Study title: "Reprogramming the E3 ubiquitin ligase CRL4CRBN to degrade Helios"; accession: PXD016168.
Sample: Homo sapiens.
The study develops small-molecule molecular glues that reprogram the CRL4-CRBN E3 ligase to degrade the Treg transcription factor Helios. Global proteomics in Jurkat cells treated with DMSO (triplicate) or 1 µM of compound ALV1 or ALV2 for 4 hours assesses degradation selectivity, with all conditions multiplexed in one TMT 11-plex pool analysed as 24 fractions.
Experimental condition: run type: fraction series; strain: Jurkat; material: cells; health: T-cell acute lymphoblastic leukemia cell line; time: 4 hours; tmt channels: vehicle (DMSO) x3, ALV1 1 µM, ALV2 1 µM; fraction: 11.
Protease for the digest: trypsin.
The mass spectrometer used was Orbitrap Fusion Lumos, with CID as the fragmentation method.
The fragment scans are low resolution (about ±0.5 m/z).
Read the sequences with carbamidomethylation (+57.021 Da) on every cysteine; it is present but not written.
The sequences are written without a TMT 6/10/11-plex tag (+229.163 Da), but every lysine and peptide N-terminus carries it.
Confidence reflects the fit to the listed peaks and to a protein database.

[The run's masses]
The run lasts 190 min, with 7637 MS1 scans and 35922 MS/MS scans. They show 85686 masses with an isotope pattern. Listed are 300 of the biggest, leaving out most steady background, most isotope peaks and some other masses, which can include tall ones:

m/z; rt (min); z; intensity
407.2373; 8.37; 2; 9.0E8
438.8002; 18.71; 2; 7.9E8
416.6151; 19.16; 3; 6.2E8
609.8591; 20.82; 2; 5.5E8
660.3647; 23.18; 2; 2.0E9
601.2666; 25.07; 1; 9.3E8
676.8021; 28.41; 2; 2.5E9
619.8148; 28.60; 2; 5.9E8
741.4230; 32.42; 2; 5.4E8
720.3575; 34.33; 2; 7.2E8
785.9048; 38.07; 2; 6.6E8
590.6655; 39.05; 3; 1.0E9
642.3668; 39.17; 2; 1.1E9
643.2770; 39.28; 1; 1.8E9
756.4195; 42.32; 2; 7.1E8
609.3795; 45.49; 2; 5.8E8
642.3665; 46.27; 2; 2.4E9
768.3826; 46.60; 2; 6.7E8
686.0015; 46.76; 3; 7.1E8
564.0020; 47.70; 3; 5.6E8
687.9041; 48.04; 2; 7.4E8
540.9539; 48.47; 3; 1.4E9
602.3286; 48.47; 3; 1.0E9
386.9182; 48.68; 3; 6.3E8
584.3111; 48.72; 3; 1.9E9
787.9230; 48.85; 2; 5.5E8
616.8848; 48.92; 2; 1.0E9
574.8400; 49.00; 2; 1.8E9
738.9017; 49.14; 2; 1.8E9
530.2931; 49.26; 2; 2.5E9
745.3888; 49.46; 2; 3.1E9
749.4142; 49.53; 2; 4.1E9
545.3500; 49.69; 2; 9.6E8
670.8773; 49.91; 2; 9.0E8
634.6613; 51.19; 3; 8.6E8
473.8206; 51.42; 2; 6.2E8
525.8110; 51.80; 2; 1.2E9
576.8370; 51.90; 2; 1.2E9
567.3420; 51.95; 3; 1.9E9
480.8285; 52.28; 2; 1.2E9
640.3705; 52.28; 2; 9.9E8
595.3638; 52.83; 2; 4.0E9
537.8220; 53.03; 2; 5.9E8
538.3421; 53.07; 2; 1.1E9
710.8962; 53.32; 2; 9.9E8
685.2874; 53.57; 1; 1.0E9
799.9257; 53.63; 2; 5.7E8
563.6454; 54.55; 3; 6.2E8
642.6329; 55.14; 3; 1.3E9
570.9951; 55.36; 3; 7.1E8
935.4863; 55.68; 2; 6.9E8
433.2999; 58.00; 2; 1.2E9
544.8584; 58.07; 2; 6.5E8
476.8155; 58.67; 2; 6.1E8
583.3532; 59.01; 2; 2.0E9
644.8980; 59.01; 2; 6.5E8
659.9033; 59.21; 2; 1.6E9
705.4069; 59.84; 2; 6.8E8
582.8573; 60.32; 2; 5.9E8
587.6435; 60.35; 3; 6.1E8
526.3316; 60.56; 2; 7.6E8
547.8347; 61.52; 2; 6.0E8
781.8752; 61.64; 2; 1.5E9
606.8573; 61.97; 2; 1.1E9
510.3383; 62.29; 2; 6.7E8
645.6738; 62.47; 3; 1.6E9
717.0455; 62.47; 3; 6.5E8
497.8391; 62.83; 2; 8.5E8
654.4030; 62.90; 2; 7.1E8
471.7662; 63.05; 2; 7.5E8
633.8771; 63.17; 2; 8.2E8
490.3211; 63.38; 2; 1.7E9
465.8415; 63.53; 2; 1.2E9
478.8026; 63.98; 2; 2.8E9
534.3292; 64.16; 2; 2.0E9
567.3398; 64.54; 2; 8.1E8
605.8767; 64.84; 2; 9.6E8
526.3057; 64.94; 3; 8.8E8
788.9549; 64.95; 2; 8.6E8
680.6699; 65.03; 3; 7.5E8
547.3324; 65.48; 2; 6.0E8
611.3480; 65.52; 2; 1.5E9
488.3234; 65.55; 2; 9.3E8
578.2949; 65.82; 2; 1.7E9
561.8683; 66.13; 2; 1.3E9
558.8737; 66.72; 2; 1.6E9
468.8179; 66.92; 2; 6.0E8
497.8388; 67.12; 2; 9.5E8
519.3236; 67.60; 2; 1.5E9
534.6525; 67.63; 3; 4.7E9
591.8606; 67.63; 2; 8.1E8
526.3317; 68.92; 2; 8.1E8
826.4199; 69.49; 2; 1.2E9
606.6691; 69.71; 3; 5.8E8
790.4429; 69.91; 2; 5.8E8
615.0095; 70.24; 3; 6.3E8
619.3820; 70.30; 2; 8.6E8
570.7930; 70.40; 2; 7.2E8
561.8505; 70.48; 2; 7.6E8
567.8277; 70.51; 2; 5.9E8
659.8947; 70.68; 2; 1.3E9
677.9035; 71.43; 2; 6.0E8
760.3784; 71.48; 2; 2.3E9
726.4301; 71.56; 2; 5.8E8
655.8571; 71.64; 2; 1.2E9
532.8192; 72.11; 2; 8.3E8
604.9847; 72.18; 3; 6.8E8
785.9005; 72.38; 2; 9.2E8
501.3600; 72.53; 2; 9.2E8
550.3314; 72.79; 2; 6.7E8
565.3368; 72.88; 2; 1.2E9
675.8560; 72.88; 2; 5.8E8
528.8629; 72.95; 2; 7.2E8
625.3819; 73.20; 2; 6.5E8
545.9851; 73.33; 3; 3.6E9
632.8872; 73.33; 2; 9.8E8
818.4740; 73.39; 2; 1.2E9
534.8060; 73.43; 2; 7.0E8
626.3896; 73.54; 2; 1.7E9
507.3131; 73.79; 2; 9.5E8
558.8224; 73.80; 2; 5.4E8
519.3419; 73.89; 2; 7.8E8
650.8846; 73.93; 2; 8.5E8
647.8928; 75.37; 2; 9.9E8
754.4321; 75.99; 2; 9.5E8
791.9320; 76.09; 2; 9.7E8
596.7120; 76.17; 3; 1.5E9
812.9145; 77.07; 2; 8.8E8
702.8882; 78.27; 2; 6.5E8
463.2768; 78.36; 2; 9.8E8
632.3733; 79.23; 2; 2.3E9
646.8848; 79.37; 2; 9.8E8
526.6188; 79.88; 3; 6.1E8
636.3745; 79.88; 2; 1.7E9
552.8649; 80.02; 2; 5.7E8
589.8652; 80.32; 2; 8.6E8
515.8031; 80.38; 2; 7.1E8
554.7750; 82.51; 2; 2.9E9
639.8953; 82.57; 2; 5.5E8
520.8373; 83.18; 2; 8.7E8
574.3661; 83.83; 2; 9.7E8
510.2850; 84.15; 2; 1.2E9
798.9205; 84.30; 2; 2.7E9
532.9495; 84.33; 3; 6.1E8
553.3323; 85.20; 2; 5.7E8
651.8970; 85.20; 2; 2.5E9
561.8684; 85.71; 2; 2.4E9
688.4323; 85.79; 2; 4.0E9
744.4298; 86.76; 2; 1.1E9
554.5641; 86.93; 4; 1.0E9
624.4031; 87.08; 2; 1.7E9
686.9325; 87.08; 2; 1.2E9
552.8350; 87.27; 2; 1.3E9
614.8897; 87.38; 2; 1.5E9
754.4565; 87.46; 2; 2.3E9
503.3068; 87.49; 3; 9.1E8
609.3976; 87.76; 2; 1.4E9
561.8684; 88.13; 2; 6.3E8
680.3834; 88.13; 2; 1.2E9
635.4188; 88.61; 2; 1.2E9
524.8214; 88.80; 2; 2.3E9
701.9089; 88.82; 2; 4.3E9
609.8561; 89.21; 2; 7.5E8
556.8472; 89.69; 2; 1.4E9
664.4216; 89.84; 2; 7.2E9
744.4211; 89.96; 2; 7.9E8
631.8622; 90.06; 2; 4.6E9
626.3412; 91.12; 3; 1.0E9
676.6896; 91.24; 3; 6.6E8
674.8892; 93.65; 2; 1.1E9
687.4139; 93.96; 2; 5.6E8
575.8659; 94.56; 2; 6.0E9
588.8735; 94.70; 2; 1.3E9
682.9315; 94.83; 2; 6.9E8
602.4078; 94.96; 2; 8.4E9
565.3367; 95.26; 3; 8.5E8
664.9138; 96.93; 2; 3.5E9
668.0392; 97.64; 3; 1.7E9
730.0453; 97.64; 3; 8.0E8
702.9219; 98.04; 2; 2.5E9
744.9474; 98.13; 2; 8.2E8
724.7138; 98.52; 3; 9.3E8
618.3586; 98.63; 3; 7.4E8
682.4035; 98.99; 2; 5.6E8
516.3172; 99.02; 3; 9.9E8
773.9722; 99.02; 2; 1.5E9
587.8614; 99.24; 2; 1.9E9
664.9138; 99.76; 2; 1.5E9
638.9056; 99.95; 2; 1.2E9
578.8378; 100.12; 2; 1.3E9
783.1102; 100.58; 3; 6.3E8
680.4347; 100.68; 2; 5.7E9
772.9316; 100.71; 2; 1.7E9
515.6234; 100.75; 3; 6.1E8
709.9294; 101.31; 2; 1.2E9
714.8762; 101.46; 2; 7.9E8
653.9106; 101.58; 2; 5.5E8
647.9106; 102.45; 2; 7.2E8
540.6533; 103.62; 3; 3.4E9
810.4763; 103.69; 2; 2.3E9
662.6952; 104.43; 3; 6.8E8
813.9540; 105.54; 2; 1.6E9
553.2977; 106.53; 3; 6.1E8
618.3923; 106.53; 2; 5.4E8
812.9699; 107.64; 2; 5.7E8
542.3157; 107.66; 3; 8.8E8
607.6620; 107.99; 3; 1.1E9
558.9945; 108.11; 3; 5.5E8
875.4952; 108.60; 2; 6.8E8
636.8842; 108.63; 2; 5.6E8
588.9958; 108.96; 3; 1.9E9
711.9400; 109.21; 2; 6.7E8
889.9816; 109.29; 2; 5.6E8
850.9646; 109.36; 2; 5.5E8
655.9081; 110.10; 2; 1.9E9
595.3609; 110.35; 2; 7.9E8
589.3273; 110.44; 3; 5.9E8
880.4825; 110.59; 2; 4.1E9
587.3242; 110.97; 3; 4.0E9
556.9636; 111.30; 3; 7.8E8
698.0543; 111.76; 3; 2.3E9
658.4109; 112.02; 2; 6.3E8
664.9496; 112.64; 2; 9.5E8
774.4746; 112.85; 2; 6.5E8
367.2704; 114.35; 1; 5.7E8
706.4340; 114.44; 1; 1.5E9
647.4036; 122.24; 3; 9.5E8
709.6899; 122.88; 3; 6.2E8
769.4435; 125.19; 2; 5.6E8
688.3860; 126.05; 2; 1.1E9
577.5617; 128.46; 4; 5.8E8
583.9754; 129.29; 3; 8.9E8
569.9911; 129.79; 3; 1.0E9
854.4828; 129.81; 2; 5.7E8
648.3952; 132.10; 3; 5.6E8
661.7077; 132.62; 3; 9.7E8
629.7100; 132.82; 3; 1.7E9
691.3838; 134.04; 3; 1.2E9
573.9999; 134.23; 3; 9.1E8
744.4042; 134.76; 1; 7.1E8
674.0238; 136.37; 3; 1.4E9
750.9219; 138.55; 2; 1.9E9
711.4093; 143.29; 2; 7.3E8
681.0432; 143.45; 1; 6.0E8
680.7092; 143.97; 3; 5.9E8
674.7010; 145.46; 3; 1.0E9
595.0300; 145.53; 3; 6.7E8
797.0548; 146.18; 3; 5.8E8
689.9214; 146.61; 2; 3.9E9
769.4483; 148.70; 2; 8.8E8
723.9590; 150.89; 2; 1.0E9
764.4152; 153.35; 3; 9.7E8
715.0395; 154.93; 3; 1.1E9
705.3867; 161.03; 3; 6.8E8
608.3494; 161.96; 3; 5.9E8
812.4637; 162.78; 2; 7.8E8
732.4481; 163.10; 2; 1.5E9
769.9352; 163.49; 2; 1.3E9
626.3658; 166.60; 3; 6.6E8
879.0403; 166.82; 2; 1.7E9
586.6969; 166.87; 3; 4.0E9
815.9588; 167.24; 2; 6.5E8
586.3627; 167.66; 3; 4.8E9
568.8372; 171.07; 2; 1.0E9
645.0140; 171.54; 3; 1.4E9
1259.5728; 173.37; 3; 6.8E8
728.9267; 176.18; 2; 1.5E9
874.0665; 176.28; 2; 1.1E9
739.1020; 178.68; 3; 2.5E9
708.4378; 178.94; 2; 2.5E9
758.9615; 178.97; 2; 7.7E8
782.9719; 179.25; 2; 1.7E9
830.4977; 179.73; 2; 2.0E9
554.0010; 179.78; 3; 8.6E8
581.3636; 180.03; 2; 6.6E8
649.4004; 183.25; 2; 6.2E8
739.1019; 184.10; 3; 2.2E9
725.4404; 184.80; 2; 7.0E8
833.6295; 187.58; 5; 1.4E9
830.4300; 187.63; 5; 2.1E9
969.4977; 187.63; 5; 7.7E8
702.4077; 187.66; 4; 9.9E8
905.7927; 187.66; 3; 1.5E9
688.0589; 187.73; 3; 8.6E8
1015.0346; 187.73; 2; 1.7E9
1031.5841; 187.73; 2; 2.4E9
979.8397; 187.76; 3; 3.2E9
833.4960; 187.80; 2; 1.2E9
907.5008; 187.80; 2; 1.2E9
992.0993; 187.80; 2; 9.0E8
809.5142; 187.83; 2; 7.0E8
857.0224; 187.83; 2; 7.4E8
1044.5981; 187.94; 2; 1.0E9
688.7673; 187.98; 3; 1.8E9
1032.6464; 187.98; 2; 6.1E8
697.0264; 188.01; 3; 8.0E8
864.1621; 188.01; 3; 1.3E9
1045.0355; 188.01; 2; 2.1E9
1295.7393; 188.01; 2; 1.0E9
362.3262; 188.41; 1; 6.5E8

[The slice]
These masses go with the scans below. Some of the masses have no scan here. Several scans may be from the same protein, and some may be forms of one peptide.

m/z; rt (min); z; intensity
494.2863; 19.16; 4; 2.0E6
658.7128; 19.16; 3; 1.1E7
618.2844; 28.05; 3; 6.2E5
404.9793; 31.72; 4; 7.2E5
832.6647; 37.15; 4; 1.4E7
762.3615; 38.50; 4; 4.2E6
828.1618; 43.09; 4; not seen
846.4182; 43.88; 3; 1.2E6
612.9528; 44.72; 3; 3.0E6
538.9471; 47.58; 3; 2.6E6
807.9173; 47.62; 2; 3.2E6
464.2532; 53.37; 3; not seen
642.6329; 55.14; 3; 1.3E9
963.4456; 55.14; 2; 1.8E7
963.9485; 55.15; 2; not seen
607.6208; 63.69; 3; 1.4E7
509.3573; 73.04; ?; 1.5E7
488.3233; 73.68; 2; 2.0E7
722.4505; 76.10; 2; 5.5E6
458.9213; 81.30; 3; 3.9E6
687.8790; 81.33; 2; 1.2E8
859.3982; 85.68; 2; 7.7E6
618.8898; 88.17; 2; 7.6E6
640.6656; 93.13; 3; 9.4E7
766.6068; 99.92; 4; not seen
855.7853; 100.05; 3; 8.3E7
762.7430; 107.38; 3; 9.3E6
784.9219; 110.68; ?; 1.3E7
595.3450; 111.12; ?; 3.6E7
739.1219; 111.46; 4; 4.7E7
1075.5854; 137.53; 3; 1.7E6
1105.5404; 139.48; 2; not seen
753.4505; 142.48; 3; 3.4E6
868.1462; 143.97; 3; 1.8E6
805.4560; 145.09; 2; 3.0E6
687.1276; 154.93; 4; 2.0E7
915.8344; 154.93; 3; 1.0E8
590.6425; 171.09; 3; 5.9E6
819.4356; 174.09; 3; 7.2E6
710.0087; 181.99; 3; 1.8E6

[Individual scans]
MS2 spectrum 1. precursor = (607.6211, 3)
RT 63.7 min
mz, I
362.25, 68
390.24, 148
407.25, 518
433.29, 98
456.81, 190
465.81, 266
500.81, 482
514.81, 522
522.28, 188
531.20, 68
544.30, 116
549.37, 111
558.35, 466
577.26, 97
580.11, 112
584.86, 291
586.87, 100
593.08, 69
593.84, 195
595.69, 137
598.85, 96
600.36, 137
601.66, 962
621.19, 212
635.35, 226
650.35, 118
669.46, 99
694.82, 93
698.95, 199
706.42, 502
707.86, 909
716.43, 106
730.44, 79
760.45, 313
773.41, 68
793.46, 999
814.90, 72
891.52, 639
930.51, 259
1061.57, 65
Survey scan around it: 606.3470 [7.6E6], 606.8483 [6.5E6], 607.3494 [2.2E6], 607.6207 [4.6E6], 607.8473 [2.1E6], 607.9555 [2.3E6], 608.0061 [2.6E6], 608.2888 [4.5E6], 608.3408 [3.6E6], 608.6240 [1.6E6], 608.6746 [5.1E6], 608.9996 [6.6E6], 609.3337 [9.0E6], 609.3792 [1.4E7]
Likeliest peptide: CPLCMHSALDMTR - 99%
From: RING finger and CHY zinc finger domain-containing protein 1 (RCHY1, Q96PM5)
Labelled peaks: 793.46: y7, 601.66: precursor-H2O^3, 707.86: b10^2, 891.52: b5, 514.81: b6^2, 407.25: y3, 706.42: y6, 558.35: b7^2, 760.45: b4, 584.86: b8-H2O^2, 465.81: y8^2, 930.51: y8, 635.35: y5, 698.95: b10-H2O^2, 593.84: b8^2, 456.81: y8-H2O^2, 522.28: y4, 390.24: b1, 600.36: b3, 650.35: b9^2, 549.37: b7-H2O^2, 716.43: y12^2, 814.90: b12-H2O^2, 773.41: b11^2, 362.25: a1, 531.20: y9^2, 1061.57: y9

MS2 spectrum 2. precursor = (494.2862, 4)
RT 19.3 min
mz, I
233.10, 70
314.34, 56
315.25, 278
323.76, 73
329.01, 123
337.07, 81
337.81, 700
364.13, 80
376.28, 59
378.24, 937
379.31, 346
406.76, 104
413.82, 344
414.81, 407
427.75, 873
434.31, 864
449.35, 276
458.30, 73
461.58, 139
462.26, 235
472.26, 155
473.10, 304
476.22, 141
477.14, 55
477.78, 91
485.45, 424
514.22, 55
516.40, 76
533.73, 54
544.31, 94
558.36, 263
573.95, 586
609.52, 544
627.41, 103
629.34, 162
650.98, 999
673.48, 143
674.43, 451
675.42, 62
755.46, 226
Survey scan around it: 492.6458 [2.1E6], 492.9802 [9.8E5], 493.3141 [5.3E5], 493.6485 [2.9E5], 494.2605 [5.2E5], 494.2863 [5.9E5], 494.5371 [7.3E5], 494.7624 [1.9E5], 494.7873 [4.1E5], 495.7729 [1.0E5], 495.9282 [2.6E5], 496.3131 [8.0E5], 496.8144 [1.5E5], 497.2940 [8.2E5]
Likeliest peptide: GEAAAQADKPNSK - 99%
From: Inhibitor of growth protein 1 (ING1, Q9UK53)
Labelled peaks: 650.98: b9^2, 337.81: y4^2, 573.95: y6^2, 609.52: y7^2, 674.43: y4, 414.81: b7^2, 473.10: y9^3, 449.35: y8^3, 558.36: b4, 629.34: b5, 472.26: b8^2, 673.48: y8^2, 406.76: y7^3, 516.40: y5^2, 675.42: y4+i, 376.28: y1

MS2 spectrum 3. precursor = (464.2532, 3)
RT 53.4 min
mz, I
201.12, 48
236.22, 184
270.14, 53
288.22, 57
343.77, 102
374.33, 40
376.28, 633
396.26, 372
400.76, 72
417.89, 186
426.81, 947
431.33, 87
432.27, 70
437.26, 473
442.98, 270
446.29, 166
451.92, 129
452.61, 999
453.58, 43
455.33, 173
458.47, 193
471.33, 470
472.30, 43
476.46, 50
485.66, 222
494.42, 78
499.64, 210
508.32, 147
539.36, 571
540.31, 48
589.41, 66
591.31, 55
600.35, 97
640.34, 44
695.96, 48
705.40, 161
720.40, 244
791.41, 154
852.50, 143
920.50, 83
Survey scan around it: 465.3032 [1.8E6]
Likeliest peptide: FVDNM(+15.99)YK - 99%
From: G-patch domain and KOW motifs-containing protein (GPKOW, Q92917)
Labelled peaks: 426.81: b5^2, 376.28: y1, 539.36: y2, 417.89: b5-H2O^2, 705.40: b4, 852.50: b5, 343.77: y3^2, 400.76: y4^2, 591.31: b3, 270.14: y2^2, 476.46: b2, 540.31: y2+i

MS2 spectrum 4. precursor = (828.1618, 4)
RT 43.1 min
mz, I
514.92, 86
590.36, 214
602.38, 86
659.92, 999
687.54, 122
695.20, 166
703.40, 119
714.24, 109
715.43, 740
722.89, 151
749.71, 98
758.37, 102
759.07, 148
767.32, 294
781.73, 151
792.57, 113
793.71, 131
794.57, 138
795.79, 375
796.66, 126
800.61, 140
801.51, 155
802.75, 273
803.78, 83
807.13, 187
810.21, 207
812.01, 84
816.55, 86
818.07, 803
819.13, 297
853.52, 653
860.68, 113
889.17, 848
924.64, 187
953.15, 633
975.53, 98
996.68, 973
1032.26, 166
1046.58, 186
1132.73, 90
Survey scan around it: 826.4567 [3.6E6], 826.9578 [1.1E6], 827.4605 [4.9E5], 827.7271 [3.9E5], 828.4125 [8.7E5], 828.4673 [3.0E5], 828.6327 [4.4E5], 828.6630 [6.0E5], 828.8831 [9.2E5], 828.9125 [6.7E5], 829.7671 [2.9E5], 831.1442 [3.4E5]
Likeliest peptide: EACPNSSASNASGAAAPTLPAHPSTLT(-18.01)HPQR - 15%; EACPNSSASNASGAAAPTLPAHPST(-18.01)LTHPQR - 10%; EACPNSSASNASGAAAPT(-18.01)LPAHPSTLTHPQR - 5%; EACPNSSASNASGAAAPTLPAHPS(-18.01)TLTHPQR - 5%; anything else - 65%
Localization is not certain.
From: Tyrosine-protein kinase ZAP-70 (ZAP70, P43403), if the peptide is right
Labelled peaks under the best match: 659.92: b11^2, 996.68: y20^2, 889.17: y17^2, 818.07: y15^2, 853.52: y16^2, 953.15: y19^2, 590.36: b3, 924.64: y18^2, 1046.58: b8, 1032.26: y21^2, 801.51: b5, 687.54: b4, 975.53: b7, 1132.73: y23^2, 816.55: y7-H2O, 602.38: y5-H2O

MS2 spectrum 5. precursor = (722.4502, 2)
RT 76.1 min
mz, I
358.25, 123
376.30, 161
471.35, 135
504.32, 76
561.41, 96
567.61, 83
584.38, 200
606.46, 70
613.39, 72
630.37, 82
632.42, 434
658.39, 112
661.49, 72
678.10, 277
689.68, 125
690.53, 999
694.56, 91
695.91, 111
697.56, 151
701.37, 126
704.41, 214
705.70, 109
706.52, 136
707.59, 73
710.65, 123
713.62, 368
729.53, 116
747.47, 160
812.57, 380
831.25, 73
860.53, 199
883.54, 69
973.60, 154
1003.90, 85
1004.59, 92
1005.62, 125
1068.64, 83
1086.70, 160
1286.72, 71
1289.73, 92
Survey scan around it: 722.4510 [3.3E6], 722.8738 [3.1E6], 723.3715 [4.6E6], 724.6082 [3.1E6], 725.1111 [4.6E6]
Likeliest peptide: QLIIDAGQK - 99%
From: N-acetyltransferase ESCO2 (ESCO2, Q56NI9) (or a close relative)
Labelled peaks: 632.42: y4, 812.57: b5, 713.62: precursor-H2O^2, 584.38: b3, 860.53: y6, 376.30: y1, 1086.70: y8, 747.47: y5, 973.60: y7, 697.56: b4, 471.35: b2, 358.25: b1, 729.53: y5-H2O, 561.41: y3, 1068.64: b8, 504.32: y2, 883.54: b6

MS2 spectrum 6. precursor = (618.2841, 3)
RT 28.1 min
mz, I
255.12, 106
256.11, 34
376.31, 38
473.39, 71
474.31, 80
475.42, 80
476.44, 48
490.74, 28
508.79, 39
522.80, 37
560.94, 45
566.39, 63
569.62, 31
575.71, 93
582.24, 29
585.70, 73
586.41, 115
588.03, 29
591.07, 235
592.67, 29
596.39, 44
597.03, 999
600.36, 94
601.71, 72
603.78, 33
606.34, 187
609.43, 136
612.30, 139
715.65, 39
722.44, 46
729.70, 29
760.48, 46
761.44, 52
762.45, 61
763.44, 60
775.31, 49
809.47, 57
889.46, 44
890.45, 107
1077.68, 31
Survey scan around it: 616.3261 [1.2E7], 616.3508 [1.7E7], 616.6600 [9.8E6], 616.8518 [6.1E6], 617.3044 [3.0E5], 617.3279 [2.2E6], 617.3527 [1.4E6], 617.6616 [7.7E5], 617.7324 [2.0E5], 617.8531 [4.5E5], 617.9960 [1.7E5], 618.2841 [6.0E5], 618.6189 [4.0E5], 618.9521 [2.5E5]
Likeliest peptide: CPLCM(+15.99)HSALDM(+15.99)TR - 99%
From: RING finger and CHY zinc finger domain-containing protein 1 (RCHY1, Q96PM5)
Labelled peaks: 612.30: precursor-H2O^3, 890.45: b5-NH3, 600.36: b3, 566.39: b7^2, 809.47: y7, 760.48: b4, 722.44: y6, 889.46: b5-H2O, 522.80: b6^2

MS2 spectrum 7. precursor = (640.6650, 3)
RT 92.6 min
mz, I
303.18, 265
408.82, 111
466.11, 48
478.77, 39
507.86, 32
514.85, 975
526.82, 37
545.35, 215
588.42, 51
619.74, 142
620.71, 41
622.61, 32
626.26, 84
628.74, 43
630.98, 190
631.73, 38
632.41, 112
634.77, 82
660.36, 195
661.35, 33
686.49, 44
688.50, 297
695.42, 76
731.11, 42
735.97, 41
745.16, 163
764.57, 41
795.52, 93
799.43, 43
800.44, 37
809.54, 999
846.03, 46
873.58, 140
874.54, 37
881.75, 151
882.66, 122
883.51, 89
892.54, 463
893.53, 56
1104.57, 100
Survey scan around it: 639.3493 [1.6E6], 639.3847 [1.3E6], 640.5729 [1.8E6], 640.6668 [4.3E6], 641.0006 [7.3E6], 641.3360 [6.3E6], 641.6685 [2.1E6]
Likeliest peptide: WEDRPDFLTVEQR - 99%
From: Tyrosine-protein kinase ZAP-70 (ZAP70, P43403)
Labelled peaks: 809.54: b11^2, 514.85: b6^2, 892.54: y7, 688.50: y11^2, 303.18: y2, 545.35: b2, 660.36: b3, 630.98: y10^2, 745.16: b10^2, 873.58: b12^2, 632.41: y5, 408.82: b4^2, 1104.57: y9, 634.77: precursor-H2O^3, 695.42: b9^2, 893.53: y7+i, 588.42: b7^2, 686.49: b9-H2O^2, 799.43: b4-NH3, 735.97: b10-H2O^2, 661.35: b3+i

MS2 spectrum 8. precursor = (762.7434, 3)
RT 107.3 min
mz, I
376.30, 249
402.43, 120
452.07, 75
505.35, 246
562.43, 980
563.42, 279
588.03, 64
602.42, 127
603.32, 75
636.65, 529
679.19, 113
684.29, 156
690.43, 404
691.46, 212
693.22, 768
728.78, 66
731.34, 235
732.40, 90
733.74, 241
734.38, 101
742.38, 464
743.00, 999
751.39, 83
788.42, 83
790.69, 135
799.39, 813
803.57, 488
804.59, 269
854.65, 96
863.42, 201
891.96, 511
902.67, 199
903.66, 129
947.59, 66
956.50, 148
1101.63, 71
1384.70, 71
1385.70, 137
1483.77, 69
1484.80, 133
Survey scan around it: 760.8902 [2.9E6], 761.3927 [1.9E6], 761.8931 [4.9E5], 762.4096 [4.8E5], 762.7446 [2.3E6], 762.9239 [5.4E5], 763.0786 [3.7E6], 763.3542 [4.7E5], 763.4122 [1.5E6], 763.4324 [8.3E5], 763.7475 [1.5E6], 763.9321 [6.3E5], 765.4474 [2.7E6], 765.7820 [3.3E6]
Likeliest peptide: GWEEGPSQNGLVLQGEK - 99%
From: Protein FAM193B (FAM193B, Q96PV7)
Labelled peaks: 562.43: y3, 799.39: b13^2, 693.22: b11^2, 636.65: b10^2, 803.57: y5, 742.38: b12^2, 690.43: y4, 563.42: y3+i, 804.59: y5+i, 376.30: y1, 505.35: y2, 731.34: b4, 691.46: y4+i, 863.42: b14^2, 902.67: y6, 903.66: y6+i, 602.42: b3, 402.43: y5^2, 732.40: b4+i, 788.42: b5, 452.07: y6^2, 1384.70: b11, 1483.77: b12

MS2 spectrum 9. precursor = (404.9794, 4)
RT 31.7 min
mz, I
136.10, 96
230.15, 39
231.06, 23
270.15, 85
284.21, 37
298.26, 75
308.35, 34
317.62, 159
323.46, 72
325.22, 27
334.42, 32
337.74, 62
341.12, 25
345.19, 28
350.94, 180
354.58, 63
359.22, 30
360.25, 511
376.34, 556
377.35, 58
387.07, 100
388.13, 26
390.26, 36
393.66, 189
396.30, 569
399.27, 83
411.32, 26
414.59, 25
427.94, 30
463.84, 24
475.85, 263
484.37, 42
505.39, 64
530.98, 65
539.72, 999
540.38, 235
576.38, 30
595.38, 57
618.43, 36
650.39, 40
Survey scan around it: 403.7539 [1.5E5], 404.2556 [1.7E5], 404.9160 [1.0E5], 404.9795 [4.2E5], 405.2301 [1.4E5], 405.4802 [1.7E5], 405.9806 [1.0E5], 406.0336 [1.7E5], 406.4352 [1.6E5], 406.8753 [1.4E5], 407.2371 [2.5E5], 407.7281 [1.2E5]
Likeliest peptide: LHGHFEQYK - 98%
From: TBC1 domain family member 2B (TBC1D2B, Q9UPU7)
Labelled peaks: 539.72: b7^2, 376.34: y1, 360.25: b7^3, 475.85: b6^2, 317.62: b6^3, 136.10: imm Y, 270.15: y2^2, 337.74: b4^2, 377.35: y1+i, 650.39: y3-NH3, 359.22: y1-NH3, 411.32: b5^2

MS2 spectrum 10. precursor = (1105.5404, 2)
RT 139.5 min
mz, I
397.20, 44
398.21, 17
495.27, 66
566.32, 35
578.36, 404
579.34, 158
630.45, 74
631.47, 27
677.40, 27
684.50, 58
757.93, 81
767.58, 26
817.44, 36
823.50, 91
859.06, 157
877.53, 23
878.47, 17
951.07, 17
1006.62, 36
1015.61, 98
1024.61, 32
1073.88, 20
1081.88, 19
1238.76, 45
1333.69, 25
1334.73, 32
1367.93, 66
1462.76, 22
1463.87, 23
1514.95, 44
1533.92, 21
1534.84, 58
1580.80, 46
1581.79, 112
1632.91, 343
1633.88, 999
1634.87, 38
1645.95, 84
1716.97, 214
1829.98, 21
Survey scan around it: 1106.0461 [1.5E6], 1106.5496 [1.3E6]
Likeliest peptide: AETVPEEANYEAVPVEAY - 80%; anything else - 20%
From: G-patch domain and KOW motifs-containing protein (GPKOW, Q92917), if the peptide is right
Labelled peaks: 578.36: y5, 1632.91: b13, 579.34: y5+i, 630.45: b4, 1580.80: y14, 677.40: y6, 631.47: b4+i, 1333.69: b10, 1463.87: b11+i, 877.53: y8, 1462.76: b11, 1533.92: b12

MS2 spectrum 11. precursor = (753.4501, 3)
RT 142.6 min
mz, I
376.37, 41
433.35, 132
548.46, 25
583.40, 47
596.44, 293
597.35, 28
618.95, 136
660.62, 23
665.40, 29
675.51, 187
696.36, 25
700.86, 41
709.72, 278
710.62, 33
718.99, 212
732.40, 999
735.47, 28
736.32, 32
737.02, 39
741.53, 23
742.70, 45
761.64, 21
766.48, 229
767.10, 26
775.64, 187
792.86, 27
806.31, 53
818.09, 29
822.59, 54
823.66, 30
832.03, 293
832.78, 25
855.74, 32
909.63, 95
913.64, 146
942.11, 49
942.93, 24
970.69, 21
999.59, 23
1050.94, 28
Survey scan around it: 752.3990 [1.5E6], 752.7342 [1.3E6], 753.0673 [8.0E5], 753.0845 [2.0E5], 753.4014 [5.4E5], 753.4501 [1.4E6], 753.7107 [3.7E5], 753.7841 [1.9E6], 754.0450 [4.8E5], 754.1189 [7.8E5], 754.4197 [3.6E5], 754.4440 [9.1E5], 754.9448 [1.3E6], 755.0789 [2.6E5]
Likeliest peptide: KEQGTYALSLIYGK - 99%
From: Tyrosine-protein kinase ZAP-70 (ZAP70, P43403)
Labelled peaks: 832.03: b11^2, 596.44: y3, 766.48: b10-H2O^2, 718.99: b9^2, 675.51: b8^2, 775.64: b10^2, 913.64: b12^2, 618.95: b7^2, 433.35: y2, 909.63: y6, 822.59: y5, 942.11: b13^2, 583.40: b6^2, 376.37: y1, 823.66: y5+i, 597.35: y3+i

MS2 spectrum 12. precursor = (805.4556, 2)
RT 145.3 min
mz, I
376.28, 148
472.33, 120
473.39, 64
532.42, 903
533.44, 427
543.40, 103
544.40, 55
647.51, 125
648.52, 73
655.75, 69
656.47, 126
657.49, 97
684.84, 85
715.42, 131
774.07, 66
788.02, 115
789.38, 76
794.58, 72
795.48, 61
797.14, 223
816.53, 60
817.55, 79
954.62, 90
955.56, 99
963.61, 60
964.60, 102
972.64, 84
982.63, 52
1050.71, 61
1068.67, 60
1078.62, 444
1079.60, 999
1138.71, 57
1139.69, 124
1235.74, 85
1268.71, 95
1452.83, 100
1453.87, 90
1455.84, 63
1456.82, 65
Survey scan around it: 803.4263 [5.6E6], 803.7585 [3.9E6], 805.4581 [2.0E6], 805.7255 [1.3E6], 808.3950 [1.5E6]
Likeliest peptide: LEALCFDGVK - 99%
From: Eukaryotic translation initiation factor 1A, Y-chromosomal (EIF1AY, O14602)
Labelled peaks: 532.42: y3, 1078.62: b7, 533.44: y3+i, 376.28: y1, 656.47: b4, 647.51: y4, 472.33: b2, 543.40: b3, 954.62: y6, 794.58: y5, 816.53: b5, 963.61: b6, 1138.71: y8

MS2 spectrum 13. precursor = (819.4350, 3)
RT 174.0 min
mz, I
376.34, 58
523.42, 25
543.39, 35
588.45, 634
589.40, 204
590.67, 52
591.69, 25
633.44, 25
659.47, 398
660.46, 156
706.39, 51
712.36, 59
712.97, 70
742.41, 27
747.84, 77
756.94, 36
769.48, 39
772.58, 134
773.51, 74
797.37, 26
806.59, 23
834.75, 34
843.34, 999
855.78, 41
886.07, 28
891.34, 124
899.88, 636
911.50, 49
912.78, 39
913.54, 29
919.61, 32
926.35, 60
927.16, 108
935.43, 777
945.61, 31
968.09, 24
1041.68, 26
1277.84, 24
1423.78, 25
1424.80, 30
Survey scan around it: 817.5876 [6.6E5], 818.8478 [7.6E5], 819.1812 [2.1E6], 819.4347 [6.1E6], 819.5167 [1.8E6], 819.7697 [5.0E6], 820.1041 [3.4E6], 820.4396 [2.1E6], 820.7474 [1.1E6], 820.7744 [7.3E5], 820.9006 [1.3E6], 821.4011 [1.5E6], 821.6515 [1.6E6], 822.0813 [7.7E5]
Likeliest peptide: SILYDSNCQLNFIAPDK - 99%
From: Engulfment and cell motility protein 1 (ELMO1, Q92556)
Labelled peaks: 843.34: b12^2, 935.43: b14^2, 899.88: b13^2, 588.45: y3, 659.47: y4, 589.40: y3+i, 660.46: y4+i, 772.58: y5, 773.51: y5+i, 712.36: b10^2, 376.34: y1, 706.39: b4, 769.48: b11^2, 543.39: b3, 919.61: y6, 1423.78: b10

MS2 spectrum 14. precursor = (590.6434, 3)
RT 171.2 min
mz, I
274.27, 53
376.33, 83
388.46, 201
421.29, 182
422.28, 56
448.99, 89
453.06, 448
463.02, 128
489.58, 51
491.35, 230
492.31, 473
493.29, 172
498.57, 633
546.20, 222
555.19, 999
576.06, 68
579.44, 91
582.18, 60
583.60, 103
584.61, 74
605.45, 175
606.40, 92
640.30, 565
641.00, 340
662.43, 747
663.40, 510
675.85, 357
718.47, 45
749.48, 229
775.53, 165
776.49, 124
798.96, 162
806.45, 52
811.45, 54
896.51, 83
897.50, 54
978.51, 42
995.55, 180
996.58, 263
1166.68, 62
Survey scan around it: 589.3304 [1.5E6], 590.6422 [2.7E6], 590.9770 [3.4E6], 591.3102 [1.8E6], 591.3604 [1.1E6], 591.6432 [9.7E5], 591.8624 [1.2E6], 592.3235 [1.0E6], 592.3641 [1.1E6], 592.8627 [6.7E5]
Likeliest peptide: TFEECVLGLAM(+15.99)VR - 99%
From: Pre-mRNA-processing factor 39 (PRPF39, Q86UA1)
Labelled peaks: 555.19: b7^2, 662.43: y6, 498.57: b6^2, 640.30: b9^2, 492.31: y4, 675.85: b10^2, 388.46: y7^2, 421.29: y3, 995.55: b6, 605.45: y5, 493.29: y4+i, 775.53: y7, 583.60: b8^2, 606.40: y5+i, 579.44: a3, 448.99: b5^2, 896.51: b5, 582.18: y10^2, 422.28: y3+i, 897.50: b5+i, 274.27: y2, 718.47: b4-H2O

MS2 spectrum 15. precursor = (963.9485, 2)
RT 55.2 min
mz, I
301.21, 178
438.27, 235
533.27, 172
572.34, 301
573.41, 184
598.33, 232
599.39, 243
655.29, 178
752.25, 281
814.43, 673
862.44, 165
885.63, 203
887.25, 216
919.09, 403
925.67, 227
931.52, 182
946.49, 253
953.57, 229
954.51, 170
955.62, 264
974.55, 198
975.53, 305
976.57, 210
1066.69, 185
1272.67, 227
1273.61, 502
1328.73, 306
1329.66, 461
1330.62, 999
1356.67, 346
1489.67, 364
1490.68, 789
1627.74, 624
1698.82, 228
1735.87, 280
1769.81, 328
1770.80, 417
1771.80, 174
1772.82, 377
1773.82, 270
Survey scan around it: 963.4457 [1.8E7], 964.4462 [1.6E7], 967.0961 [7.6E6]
Likeliest peptide: AHCGPAELCEFYSR at M+1 - 90%
From: Tyrosine-protein kinase ZAP-70 (ZAP70, P43403)
Labelled peaks: 1328.73: y11, 572.34: y4, 752.25: b5, 438.27: b2, 598.33: b3, 974.55: y7, 301.21: b1, 655.29: b4, 533.27: b8^2

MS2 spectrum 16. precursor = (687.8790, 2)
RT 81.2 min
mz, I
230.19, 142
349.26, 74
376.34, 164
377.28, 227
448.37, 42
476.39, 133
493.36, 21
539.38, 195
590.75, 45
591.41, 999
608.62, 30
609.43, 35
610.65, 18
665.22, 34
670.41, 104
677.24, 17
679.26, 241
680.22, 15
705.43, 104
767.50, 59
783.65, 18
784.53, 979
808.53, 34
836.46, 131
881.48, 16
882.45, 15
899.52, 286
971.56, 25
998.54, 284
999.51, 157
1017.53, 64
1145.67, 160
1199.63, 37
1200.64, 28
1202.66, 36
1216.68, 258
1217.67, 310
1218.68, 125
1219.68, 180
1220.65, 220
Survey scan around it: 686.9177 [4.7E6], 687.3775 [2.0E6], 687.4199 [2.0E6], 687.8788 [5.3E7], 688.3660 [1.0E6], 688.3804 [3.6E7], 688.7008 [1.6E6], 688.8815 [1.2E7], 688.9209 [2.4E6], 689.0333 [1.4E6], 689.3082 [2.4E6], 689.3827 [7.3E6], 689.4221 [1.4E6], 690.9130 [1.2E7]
Compared with scan 3, this peptide measures about 15.99 Da lighter. The peaks in common include scan 3's b2, b3, b4, y1 and y2. Moved by the same mass: that scan's b5 to 836.46.
Likeliest peptide: FVDNMYK - 99%
From: G-patch domain and KOW motifs-containing protein (GPKOW, Q92917)
Labelled peaks: 591.41: b3, 784.53: y4, 899.52: y5, 998.54: y6, 377.28: b1, 539.38: y2, 376.34: y1, 476.39: b2, 836.46: b5, 670.41: y3, 705.43: b4, 349.26: a1, 767.50: y4-NH3, 448.37: a2, 808.53: a5, 971.56: a6, 881.48: y5-H2O

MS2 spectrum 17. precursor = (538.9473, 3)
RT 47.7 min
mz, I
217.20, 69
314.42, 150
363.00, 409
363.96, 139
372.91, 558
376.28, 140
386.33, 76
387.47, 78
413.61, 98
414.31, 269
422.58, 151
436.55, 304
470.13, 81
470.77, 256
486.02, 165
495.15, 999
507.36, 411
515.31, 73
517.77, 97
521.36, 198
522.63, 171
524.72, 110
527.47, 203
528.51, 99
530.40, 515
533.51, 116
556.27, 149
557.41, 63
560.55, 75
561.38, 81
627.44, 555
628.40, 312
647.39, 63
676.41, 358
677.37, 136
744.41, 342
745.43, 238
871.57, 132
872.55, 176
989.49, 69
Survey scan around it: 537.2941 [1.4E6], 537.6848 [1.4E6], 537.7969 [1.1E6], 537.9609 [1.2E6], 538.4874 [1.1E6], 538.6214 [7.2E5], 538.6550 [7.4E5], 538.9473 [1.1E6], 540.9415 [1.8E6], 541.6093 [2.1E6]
Likeliest peptide: TPQAPFPTCPNR - 90%
From: Zinc finger and BTB domain-containing protein 21 (ZBTB21, Q9ULJ3)
Labelled peaks: 495.15: y8^2, 372.91: y6^2, 627.44: b4, 530.40: y9^2, 363.00: b5^2, 744.41: y6, 436.55: b6^2, 521.36: y9-H2O^2, 486.02: y8-H2O^2, 314.42: b4^2, 556.27: b3, 871.57: b6, 386.33: y3, 647.39: y5, 557.41: b3+i

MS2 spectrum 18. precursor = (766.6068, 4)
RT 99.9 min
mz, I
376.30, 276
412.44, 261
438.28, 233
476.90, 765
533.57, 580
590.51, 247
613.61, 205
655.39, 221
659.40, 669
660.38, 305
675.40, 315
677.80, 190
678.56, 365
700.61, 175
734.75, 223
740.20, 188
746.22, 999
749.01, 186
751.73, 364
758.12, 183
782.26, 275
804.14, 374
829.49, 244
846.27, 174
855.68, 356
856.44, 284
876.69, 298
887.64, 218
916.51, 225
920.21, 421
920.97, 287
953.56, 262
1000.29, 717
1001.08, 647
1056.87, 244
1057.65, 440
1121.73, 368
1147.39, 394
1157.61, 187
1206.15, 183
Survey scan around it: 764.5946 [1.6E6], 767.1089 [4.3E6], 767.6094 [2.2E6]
Likeliest peptide: AHCGPAELCEFYSRDPDGLPCNLR - 99%
From: Tyrosine-protein kinase ZAP-70 (ZAP70, P43403)
Labelled peaks: 476.90: b7^2, 1000.29: y16^2, 659.40: y5, 533.57: b8^2, 920.21: y15^2, 804.14: y20^3, 751.73: b11^2, 855.68: y14^2, 675.40: b15^3, 660.38: y5+i, 876.69: b13^2, 782.26: y13^2, 412.44: b6^2, 1056.87: y17^2, 829.49: y7, 438.28: b2, 655.39: b4, 613.61: b9^2 or y15^3, 677.80: b10^2, 700.61: y12^2

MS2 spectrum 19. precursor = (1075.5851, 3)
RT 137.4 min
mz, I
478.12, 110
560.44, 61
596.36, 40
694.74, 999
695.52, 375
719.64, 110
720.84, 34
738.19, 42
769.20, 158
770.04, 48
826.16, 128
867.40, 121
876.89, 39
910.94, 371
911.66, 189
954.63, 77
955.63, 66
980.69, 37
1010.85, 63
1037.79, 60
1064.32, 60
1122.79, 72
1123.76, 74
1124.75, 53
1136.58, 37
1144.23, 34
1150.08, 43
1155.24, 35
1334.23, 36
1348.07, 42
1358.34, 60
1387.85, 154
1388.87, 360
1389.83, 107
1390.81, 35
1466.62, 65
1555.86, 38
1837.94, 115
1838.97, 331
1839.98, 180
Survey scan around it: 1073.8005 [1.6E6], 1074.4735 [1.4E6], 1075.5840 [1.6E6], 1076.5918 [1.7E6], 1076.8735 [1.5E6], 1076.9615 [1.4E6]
Likeliest peptide: no reliable match

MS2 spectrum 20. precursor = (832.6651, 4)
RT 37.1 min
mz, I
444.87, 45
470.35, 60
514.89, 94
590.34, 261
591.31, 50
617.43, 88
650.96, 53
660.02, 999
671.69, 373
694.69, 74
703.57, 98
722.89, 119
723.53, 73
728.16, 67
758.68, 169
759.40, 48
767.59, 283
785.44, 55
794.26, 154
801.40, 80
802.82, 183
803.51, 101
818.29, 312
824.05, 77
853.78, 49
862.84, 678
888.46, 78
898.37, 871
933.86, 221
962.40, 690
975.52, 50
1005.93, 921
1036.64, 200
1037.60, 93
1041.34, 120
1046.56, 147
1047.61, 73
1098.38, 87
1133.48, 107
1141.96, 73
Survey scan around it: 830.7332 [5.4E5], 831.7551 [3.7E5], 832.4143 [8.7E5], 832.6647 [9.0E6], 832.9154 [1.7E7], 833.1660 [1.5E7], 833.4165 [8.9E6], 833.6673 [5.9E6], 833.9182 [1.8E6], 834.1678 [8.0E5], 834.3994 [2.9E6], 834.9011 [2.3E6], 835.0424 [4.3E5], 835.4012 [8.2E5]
Likeliest peptide: EACPNSSASNASGAAAPTLPAHPSTLTHPQR - 99%
From: Tyrosine-protein kinase ZAP-70 (ZAP70, P43403)
Labelled peaks: 660.02: b11^2, 1005.93: y20^2, 898.37: y17^2, 962.40: y19^2, 862.84: y16^2, 671.69: y12^2, 767.59: b14^2, 590.34: b3, 933.86: y18^2, 1036.64: y9, 802.82: b15^2, 1046.56: b8, 1041.34: y21^2, 1133.48: b9, 703.57: b12^2, 1037.60: y9+i, 1098.38: y22^2, 801.40: b5, 888.46: b6, 1047.61: b8+i, 728.16: y13^2, 470.35: y8^2, 785.44: y24^3, 591.31: b3+i, 975.52: b7

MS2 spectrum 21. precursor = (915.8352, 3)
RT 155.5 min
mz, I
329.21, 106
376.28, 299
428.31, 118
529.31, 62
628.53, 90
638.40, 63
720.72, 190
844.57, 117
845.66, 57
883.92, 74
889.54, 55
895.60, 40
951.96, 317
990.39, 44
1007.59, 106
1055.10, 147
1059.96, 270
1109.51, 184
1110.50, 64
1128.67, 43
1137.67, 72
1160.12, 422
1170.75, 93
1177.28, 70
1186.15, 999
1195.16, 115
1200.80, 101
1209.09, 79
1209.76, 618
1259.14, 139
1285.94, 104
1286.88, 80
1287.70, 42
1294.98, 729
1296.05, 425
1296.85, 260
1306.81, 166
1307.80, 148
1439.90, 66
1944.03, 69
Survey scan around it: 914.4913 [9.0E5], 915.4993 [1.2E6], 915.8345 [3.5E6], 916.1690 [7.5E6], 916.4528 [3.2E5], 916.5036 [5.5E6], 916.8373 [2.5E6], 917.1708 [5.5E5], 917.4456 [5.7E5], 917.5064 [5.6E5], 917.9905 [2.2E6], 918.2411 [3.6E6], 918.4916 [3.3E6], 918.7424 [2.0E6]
Likeliest peptide: VVTVSEYYLRPVSQQEFDK - 99%
From: G-patch domain and KOW motifs-containing protein (GPKOW, Q92917)
Labelled peaks: 1209.76: y8, 951.96: y13^2, 376.28: y1, 1059.96: y15^2, 720.72: b10^2, 1109.51: y16^2, 1306.81: y9, 1307.80: y9+i, 428.31: b2, 844.57: b6, 329.21: b1, 1007.59: b7, 1170.75: b8, 628.53: b4, 1209.09: y18^2, 1439.90: b10, 638.40: y3, 529.31: b3, 845.66: b6+i, 990.39: b15^2, 895.60: y5

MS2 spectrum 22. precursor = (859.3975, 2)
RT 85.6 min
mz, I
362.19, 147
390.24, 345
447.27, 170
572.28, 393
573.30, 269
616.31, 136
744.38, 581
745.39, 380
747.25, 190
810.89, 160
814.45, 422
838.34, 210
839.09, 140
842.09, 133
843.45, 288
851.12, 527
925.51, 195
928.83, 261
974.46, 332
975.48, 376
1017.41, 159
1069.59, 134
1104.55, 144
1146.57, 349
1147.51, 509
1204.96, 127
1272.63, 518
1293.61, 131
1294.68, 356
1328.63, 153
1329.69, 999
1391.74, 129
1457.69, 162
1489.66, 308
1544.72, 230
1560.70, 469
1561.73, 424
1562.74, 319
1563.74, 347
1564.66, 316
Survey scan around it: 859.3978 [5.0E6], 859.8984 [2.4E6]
Likeliest peptide: CGPAELCEFYSR - 99%
From: Tyrosine-protein kinase ZAP-70 (ZAP70, P43403)
Labelled peaks: 744.38: b5, 572.28: y4, 1146.57: b8, 390.24: b1, 974.46: y7, 843.45: y6-H2O, 447.27: b2, 1017.41: b7, 1328.63: y11, 362.19: a1, 1293.61: b9

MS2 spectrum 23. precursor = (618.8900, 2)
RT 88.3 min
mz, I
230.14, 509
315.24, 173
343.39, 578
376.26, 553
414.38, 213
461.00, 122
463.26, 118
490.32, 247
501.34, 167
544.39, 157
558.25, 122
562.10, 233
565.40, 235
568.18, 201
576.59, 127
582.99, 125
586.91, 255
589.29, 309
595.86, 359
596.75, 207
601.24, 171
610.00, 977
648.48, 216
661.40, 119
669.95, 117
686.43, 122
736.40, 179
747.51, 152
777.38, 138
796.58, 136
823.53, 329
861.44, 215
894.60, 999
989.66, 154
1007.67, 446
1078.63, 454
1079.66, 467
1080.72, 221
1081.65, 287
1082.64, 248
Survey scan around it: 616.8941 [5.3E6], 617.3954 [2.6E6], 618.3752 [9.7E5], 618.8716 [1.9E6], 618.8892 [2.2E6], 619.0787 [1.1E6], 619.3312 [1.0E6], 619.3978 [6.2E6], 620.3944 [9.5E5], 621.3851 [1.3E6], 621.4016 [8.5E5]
Likeliest peptide: IASFVNK - 99%
From: Engulfment and cell motility protein 1 (ELMO1, Q92556)
Labelled peaks: 894.60: y6, 610.00: precursor-H2O^2, 343.39: b1, 376.26: y1, 823.53: y5, 589.29: y3, 490.32: y2, 648.48: b4, 861.44: b6, 414.38: b2, 736.40: y4, 315.24: a1, 501.34: b3, 747.51: b5

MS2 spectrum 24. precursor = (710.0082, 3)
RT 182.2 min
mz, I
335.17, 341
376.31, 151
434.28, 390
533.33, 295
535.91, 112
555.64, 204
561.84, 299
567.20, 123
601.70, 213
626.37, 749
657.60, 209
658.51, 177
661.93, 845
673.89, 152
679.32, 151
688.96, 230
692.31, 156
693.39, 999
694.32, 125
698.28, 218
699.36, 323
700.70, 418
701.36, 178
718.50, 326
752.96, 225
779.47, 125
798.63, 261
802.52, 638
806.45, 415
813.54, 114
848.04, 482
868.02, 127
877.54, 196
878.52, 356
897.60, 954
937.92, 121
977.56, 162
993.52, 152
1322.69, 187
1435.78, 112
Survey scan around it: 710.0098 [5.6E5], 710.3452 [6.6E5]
Likeliest peptide: LFCEVDEEAICVVCR - 99%
From: E3 ubiquitin-protein ligase TRIM41 (TRIM41, Q8WV44)
Labelled peaks: 693.39: y5, 897.60: b13^2, 661.93: b9^2, 848.04: b12^2, 806.45: y6, 434.28: y3, 878.52: b5, 335.17: y2, 718.50: b10^2, 561.84: b7^2, 533.33: y4, 798.63: b11^2, 877.54: y7, 1322.69: b9, 977.56: b14^2, 993.52: b6, 694.32: y5+i, 779.47: b4, 1435.78: b10

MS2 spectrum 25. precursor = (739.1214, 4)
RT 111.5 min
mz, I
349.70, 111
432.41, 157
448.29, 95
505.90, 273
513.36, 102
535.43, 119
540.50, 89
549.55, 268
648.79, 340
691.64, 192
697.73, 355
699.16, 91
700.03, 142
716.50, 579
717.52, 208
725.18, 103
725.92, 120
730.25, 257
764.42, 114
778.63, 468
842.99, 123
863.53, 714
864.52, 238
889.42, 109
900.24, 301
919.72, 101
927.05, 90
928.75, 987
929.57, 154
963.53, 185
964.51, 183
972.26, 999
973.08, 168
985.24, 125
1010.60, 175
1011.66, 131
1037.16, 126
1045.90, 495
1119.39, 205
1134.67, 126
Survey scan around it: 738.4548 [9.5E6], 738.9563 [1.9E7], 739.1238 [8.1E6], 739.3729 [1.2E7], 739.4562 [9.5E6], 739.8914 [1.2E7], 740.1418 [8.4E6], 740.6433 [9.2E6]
Likeliest peptide: VQSTAFFSGDQASTDKEEDYIR at M+1 - 65%; VQSTAFFSGDQ(+0.98)ASTDKEEDYIR - 25%
Deamidation and a 13C precursor both add about 1 Da.
From: Ribonuclease H2 subunit B (RNASEH2B, Q5TBB1)
Labelled peaks under the best match: 972.26: y15^2, 928.75: y14^2, 863.53: b6, 716.50: b5, 1045.90: y16^2, 778.63: y11^2 or b13^2, 697.73: y16^3, 648.79: y15^3 or y8^2, 900.24: y13^2, 864.52: b6+i, 717.52: b5+i, 1119.39: y17^2, 1010.60: b7, 1011.66: b7+i, 725.92: b12-H2O^2, 919.72: y14-H2O^2

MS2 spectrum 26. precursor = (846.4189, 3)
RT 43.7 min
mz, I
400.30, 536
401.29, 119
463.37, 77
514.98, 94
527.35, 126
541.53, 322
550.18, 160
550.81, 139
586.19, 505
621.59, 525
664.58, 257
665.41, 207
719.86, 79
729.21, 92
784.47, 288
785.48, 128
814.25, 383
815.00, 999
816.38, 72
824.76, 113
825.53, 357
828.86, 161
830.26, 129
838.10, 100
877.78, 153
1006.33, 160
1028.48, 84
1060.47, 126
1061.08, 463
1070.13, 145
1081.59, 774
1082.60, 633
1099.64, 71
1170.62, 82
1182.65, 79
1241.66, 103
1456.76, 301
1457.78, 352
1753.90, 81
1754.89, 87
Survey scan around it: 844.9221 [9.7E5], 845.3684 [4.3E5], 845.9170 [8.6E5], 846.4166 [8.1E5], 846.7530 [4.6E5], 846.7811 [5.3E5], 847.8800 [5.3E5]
Likeliest peptide: EEEGPAGEAAASQPQ(+0.98)APTSVPGAR - 85%; anything else - 15%
From: DNA polymerase epsilon subunit 4 (POLE4, Q9NR33)
Labelled peaks: 1081.59: y11, 1082.60: y11+i, 400.30: y4, 621.59: b11^2, 586.19: y6, 541.53: y11^2, 1456.76: b13, 784.47: y8, 877.78: b16^2, 785.48: y8+i, 1060.47: b20-H2O^2, 401.29: y4+i, 1241.66: b11, 514.98: b8^2, 729.21: b13^2, 1754.89: b16+i, 1028.48: b8, 1170.62: b10, 1753.90: b16, 1099.64: b9

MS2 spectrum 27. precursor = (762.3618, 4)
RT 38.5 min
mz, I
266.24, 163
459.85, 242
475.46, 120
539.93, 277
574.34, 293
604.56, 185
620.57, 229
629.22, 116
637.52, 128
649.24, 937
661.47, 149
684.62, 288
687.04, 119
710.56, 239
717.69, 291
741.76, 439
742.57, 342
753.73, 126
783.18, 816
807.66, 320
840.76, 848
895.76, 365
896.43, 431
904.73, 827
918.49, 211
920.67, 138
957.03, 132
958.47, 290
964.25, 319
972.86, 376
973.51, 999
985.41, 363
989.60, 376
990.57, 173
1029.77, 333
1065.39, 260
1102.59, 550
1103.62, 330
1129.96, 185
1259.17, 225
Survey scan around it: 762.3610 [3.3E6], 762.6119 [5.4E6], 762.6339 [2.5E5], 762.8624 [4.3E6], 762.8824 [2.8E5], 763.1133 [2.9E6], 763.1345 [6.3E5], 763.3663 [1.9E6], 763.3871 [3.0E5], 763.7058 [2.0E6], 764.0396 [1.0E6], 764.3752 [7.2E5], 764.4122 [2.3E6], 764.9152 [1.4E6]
Likeliest peptide: SGTVSQEALHQDMPEESSEEDSLRR - 99%
From: Activating molecule in BECN1-regulated autophagy protein 1 (AMBRA1, Q9C0C7)
Labelled peaks: 649.24: y16^3, 840.76: y14^2, 904.73: y15^2 or y7, 783.18: y13^2, 1102.59: b9, 741.76: b12^2, 972.86: y16^2, 989.60: b8, 985.41: b16^2, 1029.77: y17^2, 1103.62: b9+i, 807.66: b13^2, 574.34: b4, 717.69: y12^2, 958.47: b24^3, 684.62: b11^2, 539.93: y9^2, 1065.39: y18^2, 459.85: b7^2, 710.56: y18^3, 620.57: b10^2, 918.49: b7, 1129.96: y19^2, 604.56: y10^2, 990.57: b8+i, 266.24: y4^2, 661.47: b5, 920.67: b15^2, 753.73: y19^3, 475.46: b3, 687.04: y17^3

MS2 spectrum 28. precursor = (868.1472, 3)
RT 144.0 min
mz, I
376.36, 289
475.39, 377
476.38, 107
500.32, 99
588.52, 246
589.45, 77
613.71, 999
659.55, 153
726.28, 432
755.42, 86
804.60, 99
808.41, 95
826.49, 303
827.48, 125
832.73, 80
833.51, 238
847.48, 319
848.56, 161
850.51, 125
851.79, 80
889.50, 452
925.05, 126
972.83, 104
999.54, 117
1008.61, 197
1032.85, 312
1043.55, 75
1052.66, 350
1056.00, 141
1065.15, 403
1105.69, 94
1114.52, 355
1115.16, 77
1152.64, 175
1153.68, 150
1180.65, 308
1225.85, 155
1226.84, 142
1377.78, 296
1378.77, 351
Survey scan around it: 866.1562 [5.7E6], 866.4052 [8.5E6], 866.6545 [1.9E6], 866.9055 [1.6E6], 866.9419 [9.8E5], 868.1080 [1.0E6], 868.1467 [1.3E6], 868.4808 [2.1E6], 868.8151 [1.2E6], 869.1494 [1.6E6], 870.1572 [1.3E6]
Likeliest peptide: no confident match

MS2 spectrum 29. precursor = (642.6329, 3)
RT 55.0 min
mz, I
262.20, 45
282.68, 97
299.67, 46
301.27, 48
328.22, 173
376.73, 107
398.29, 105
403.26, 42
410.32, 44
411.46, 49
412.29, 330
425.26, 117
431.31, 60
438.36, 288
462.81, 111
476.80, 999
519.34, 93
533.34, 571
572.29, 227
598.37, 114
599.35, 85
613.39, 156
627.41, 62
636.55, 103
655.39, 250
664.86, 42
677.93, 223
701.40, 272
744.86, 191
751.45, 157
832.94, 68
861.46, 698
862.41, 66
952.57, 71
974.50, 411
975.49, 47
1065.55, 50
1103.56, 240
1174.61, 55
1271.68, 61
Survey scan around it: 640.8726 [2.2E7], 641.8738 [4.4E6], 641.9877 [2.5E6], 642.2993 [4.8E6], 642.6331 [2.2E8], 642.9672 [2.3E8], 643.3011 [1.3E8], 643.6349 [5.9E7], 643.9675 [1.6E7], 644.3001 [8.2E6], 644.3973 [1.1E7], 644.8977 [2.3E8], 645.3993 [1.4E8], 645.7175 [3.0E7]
Compared with scan 22, the neutral mass is about 208.10 Da heavier. Shared peaks include scan 22's y4 and y7. Moved by the same mass: that scan's b1 to 598.37 (b3 here), b2 to 655.39 (b4 here), b5 to 952.57 (b7 here).
Likeliest peptide: AHCGPAELCEFYSR - 99%
From: Tyrosine-protein kinase ZAP-70 (ZAP70, P43403)
Labelled peaks: 476.80: b7^2, 861.46: y6, 533.34: b8^2, 974.50: y7, 412.29: b6^2, 438.36: b2, 701.40: y5, 655.39: b4, 1103.56: y8, 572.29: y4, 677.93: b10^2, 744.86: y12^2, 328.22: b4^2, 751.45: b11^2, 613.39: b9^2, 425.26: y3, 598.37: b3, 376.73: b5^2, 636.55: y10^2, 952.57: b7, 832.94: b12^2, 862.41: y6+i, 1271.68: y10, 431.31: y6^2, 1174.61: y9, 1065.55: b8, 301.27: b1, 975.49: y7+i, 299.67: b3^2, 262.20: y2, 410.32: a2, 664.86: y11^2

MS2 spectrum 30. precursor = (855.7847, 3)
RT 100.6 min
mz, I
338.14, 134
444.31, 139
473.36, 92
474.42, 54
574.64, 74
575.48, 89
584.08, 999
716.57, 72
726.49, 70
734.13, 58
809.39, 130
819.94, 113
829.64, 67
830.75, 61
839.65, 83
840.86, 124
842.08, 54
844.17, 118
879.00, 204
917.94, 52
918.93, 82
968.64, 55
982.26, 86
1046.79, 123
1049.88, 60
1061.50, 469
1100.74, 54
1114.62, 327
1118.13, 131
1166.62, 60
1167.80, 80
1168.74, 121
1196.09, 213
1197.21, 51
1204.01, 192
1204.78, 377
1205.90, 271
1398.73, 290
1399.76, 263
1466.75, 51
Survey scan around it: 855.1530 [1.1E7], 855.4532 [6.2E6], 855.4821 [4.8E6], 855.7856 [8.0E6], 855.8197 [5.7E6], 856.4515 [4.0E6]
Likeliest peptide: none found

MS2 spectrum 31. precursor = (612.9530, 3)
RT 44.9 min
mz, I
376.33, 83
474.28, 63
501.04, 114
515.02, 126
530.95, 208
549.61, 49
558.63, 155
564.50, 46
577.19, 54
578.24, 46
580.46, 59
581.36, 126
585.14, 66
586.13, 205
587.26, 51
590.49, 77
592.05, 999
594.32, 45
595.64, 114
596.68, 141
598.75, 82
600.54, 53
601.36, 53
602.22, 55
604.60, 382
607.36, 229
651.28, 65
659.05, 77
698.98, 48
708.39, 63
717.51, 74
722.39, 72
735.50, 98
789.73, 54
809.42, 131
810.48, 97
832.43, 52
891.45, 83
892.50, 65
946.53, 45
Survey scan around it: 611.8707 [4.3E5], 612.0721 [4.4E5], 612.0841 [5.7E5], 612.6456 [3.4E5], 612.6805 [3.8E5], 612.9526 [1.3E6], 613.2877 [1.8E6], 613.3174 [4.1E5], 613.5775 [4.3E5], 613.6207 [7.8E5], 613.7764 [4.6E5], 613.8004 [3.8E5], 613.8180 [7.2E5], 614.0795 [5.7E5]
Relative to scan 6, this peptide measures about 15.99 Da lighter. The peaks in common include scan 6's b3, y6 and y7. Shifted by that mass, divided by the ion's charge: scan 6's b6^2 to 515.02, b7^2 to 558.63.
Likeliest peptide: CPLCMHSALDM(+15.99)TR - 90%
From: RING finger and CHY zinc finger domain-containing protein 1 (RCHY1, Q96PM5)
Labelled peaks: 607.36: precursor-H2O^3, 558.63: b7^2, 809.42: y7, 515.02: b6^2, 891.45: b5, 722.39: y6, 651.28: y5, 600.54: b3, 946.53: y8

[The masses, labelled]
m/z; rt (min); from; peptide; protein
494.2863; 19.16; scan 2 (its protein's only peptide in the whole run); GEAAAQADKPNSK; ING1 (rests on one peptide)
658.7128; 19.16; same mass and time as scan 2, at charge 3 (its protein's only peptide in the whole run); GEAAAQADKPNSK; ING1 (rests on one peptide)
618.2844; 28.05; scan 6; CPLCM(+15.99)HSALDM(+15.99)TR; RCHY1
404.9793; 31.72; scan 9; LHGHFEQYK; TBC1D2B
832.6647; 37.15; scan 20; EACPNSSASNASGAAAPTLPAHPSTLTHPQR; ZAP70
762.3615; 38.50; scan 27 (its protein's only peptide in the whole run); SGTVSQEALHQDMPEESSEEDSLRR; AMBRA1 (rests on one peptide)
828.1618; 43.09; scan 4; EACPNSSASNASGAAAPTLPAHPSTLT(-18.01)HPQR (only a guess); ZAP70, if the peptide is right
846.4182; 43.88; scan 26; EEEGPAGEAAASQPQ(+0.98)APTSVPGAR; POLE4
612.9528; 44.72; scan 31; CPLCMHSALDM(+15.99)TR; RCHY1
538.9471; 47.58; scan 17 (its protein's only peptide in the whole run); TPQAPFPTCPNR; ZBTB21 (rests on one peptide)
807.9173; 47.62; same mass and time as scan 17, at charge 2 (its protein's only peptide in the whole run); TPQAPFPTCPNR; ZBTB21 (rests on one peptide)
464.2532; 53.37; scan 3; FVDNM(+15.99)YK; GPKOW
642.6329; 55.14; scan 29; AHCGPAELCEFYSR; ZAP70
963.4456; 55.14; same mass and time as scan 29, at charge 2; AHCGPAELCEFYSR; ZAP70
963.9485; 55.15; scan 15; AHCGPAELCEFYSR at M+1; ZAP70
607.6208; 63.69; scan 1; CPLCMHSALDMTR; RCHY1
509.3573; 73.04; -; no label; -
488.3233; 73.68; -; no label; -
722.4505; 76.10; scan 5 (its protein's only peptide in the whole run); QLIIDAGQK; ESCO2 (or a close relative) (rests on one peptide)
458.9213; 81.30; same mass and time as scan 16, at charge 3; FVDNMYK; GPKOW
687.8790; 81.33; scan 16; FVDNMYK; GPKOW
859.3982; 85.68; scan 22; CGPAELCEFYSR; ZAP70
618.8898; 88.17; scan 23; IASFVNK; ELMO1
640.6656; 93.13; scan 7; WEDRPDFLTVEQR; ZAP70
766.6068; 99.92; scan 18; AHCGPAELCEFYSRDPDGLPCNLR; ZAP70
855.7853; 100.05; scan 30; no label; -
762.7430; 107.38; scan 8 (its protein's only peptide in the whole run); GWEEGPSQNGLVLQGEK; FAM193B (rests on one peptide)
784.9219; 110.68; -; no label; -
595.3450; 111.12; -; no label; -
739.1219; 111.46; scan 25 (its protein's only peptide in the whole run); VQSTAFFSGDQASTDKEEDYIR at M+1 (uncertain); RNASEH2B (rests on one peptide)
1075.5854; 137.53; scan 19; no label; -
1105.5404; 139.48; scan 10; AETVPEEANYEAVPVEAY (uncertain); GPKOW, if the peptide is right
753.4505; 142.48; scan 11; KEQGTYALSLIYGK; ZAP70
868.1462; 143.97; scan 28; no label; -
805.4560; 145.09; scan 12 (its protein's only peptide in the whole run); LEALCFDGVK; EIF1AY (rests on one peptide)
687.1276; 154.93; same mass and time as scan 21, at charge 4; VVTVSEYYLRPVSQQEFDK; GPKOW
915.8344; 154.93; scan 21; VVTVSEYYLRPVSQQEFDK; GPKOW
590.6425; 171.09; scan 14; TFEECVLGLAM(+15.99)VR; PRPF39
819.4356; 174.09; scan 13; SILYDSNCQLNFIAPDK; ELMO1
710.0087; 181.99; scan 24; LFCEVDEEAICVVCR; TRIM41

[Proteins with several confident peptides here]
- Scans 3, 16 and 21: 2 peptides of G-patch domain and KOW motifs-containing protein (GPKOW, Q92917). These scans cover residues 281-299 and 366-372 of its 476 residues. Scan 10 may belong here too.
- Scans 7, 11, 15, 18, 20, 22 and 29: 6 peptides of Tyrosine-protein kinase ZAP-70 (ZAP70, P43403). These scans cover residues 76-99, 193-206, 252-282 and 580-592 of its 619 residues. Scan 4 may belong here too.
- Scans 13 and 23: 2 peptides of Engulfment and cell motility protein 1 (ELMO1, Q92556). These scans cover residues 184-190 and 643-659 of its 727 residues.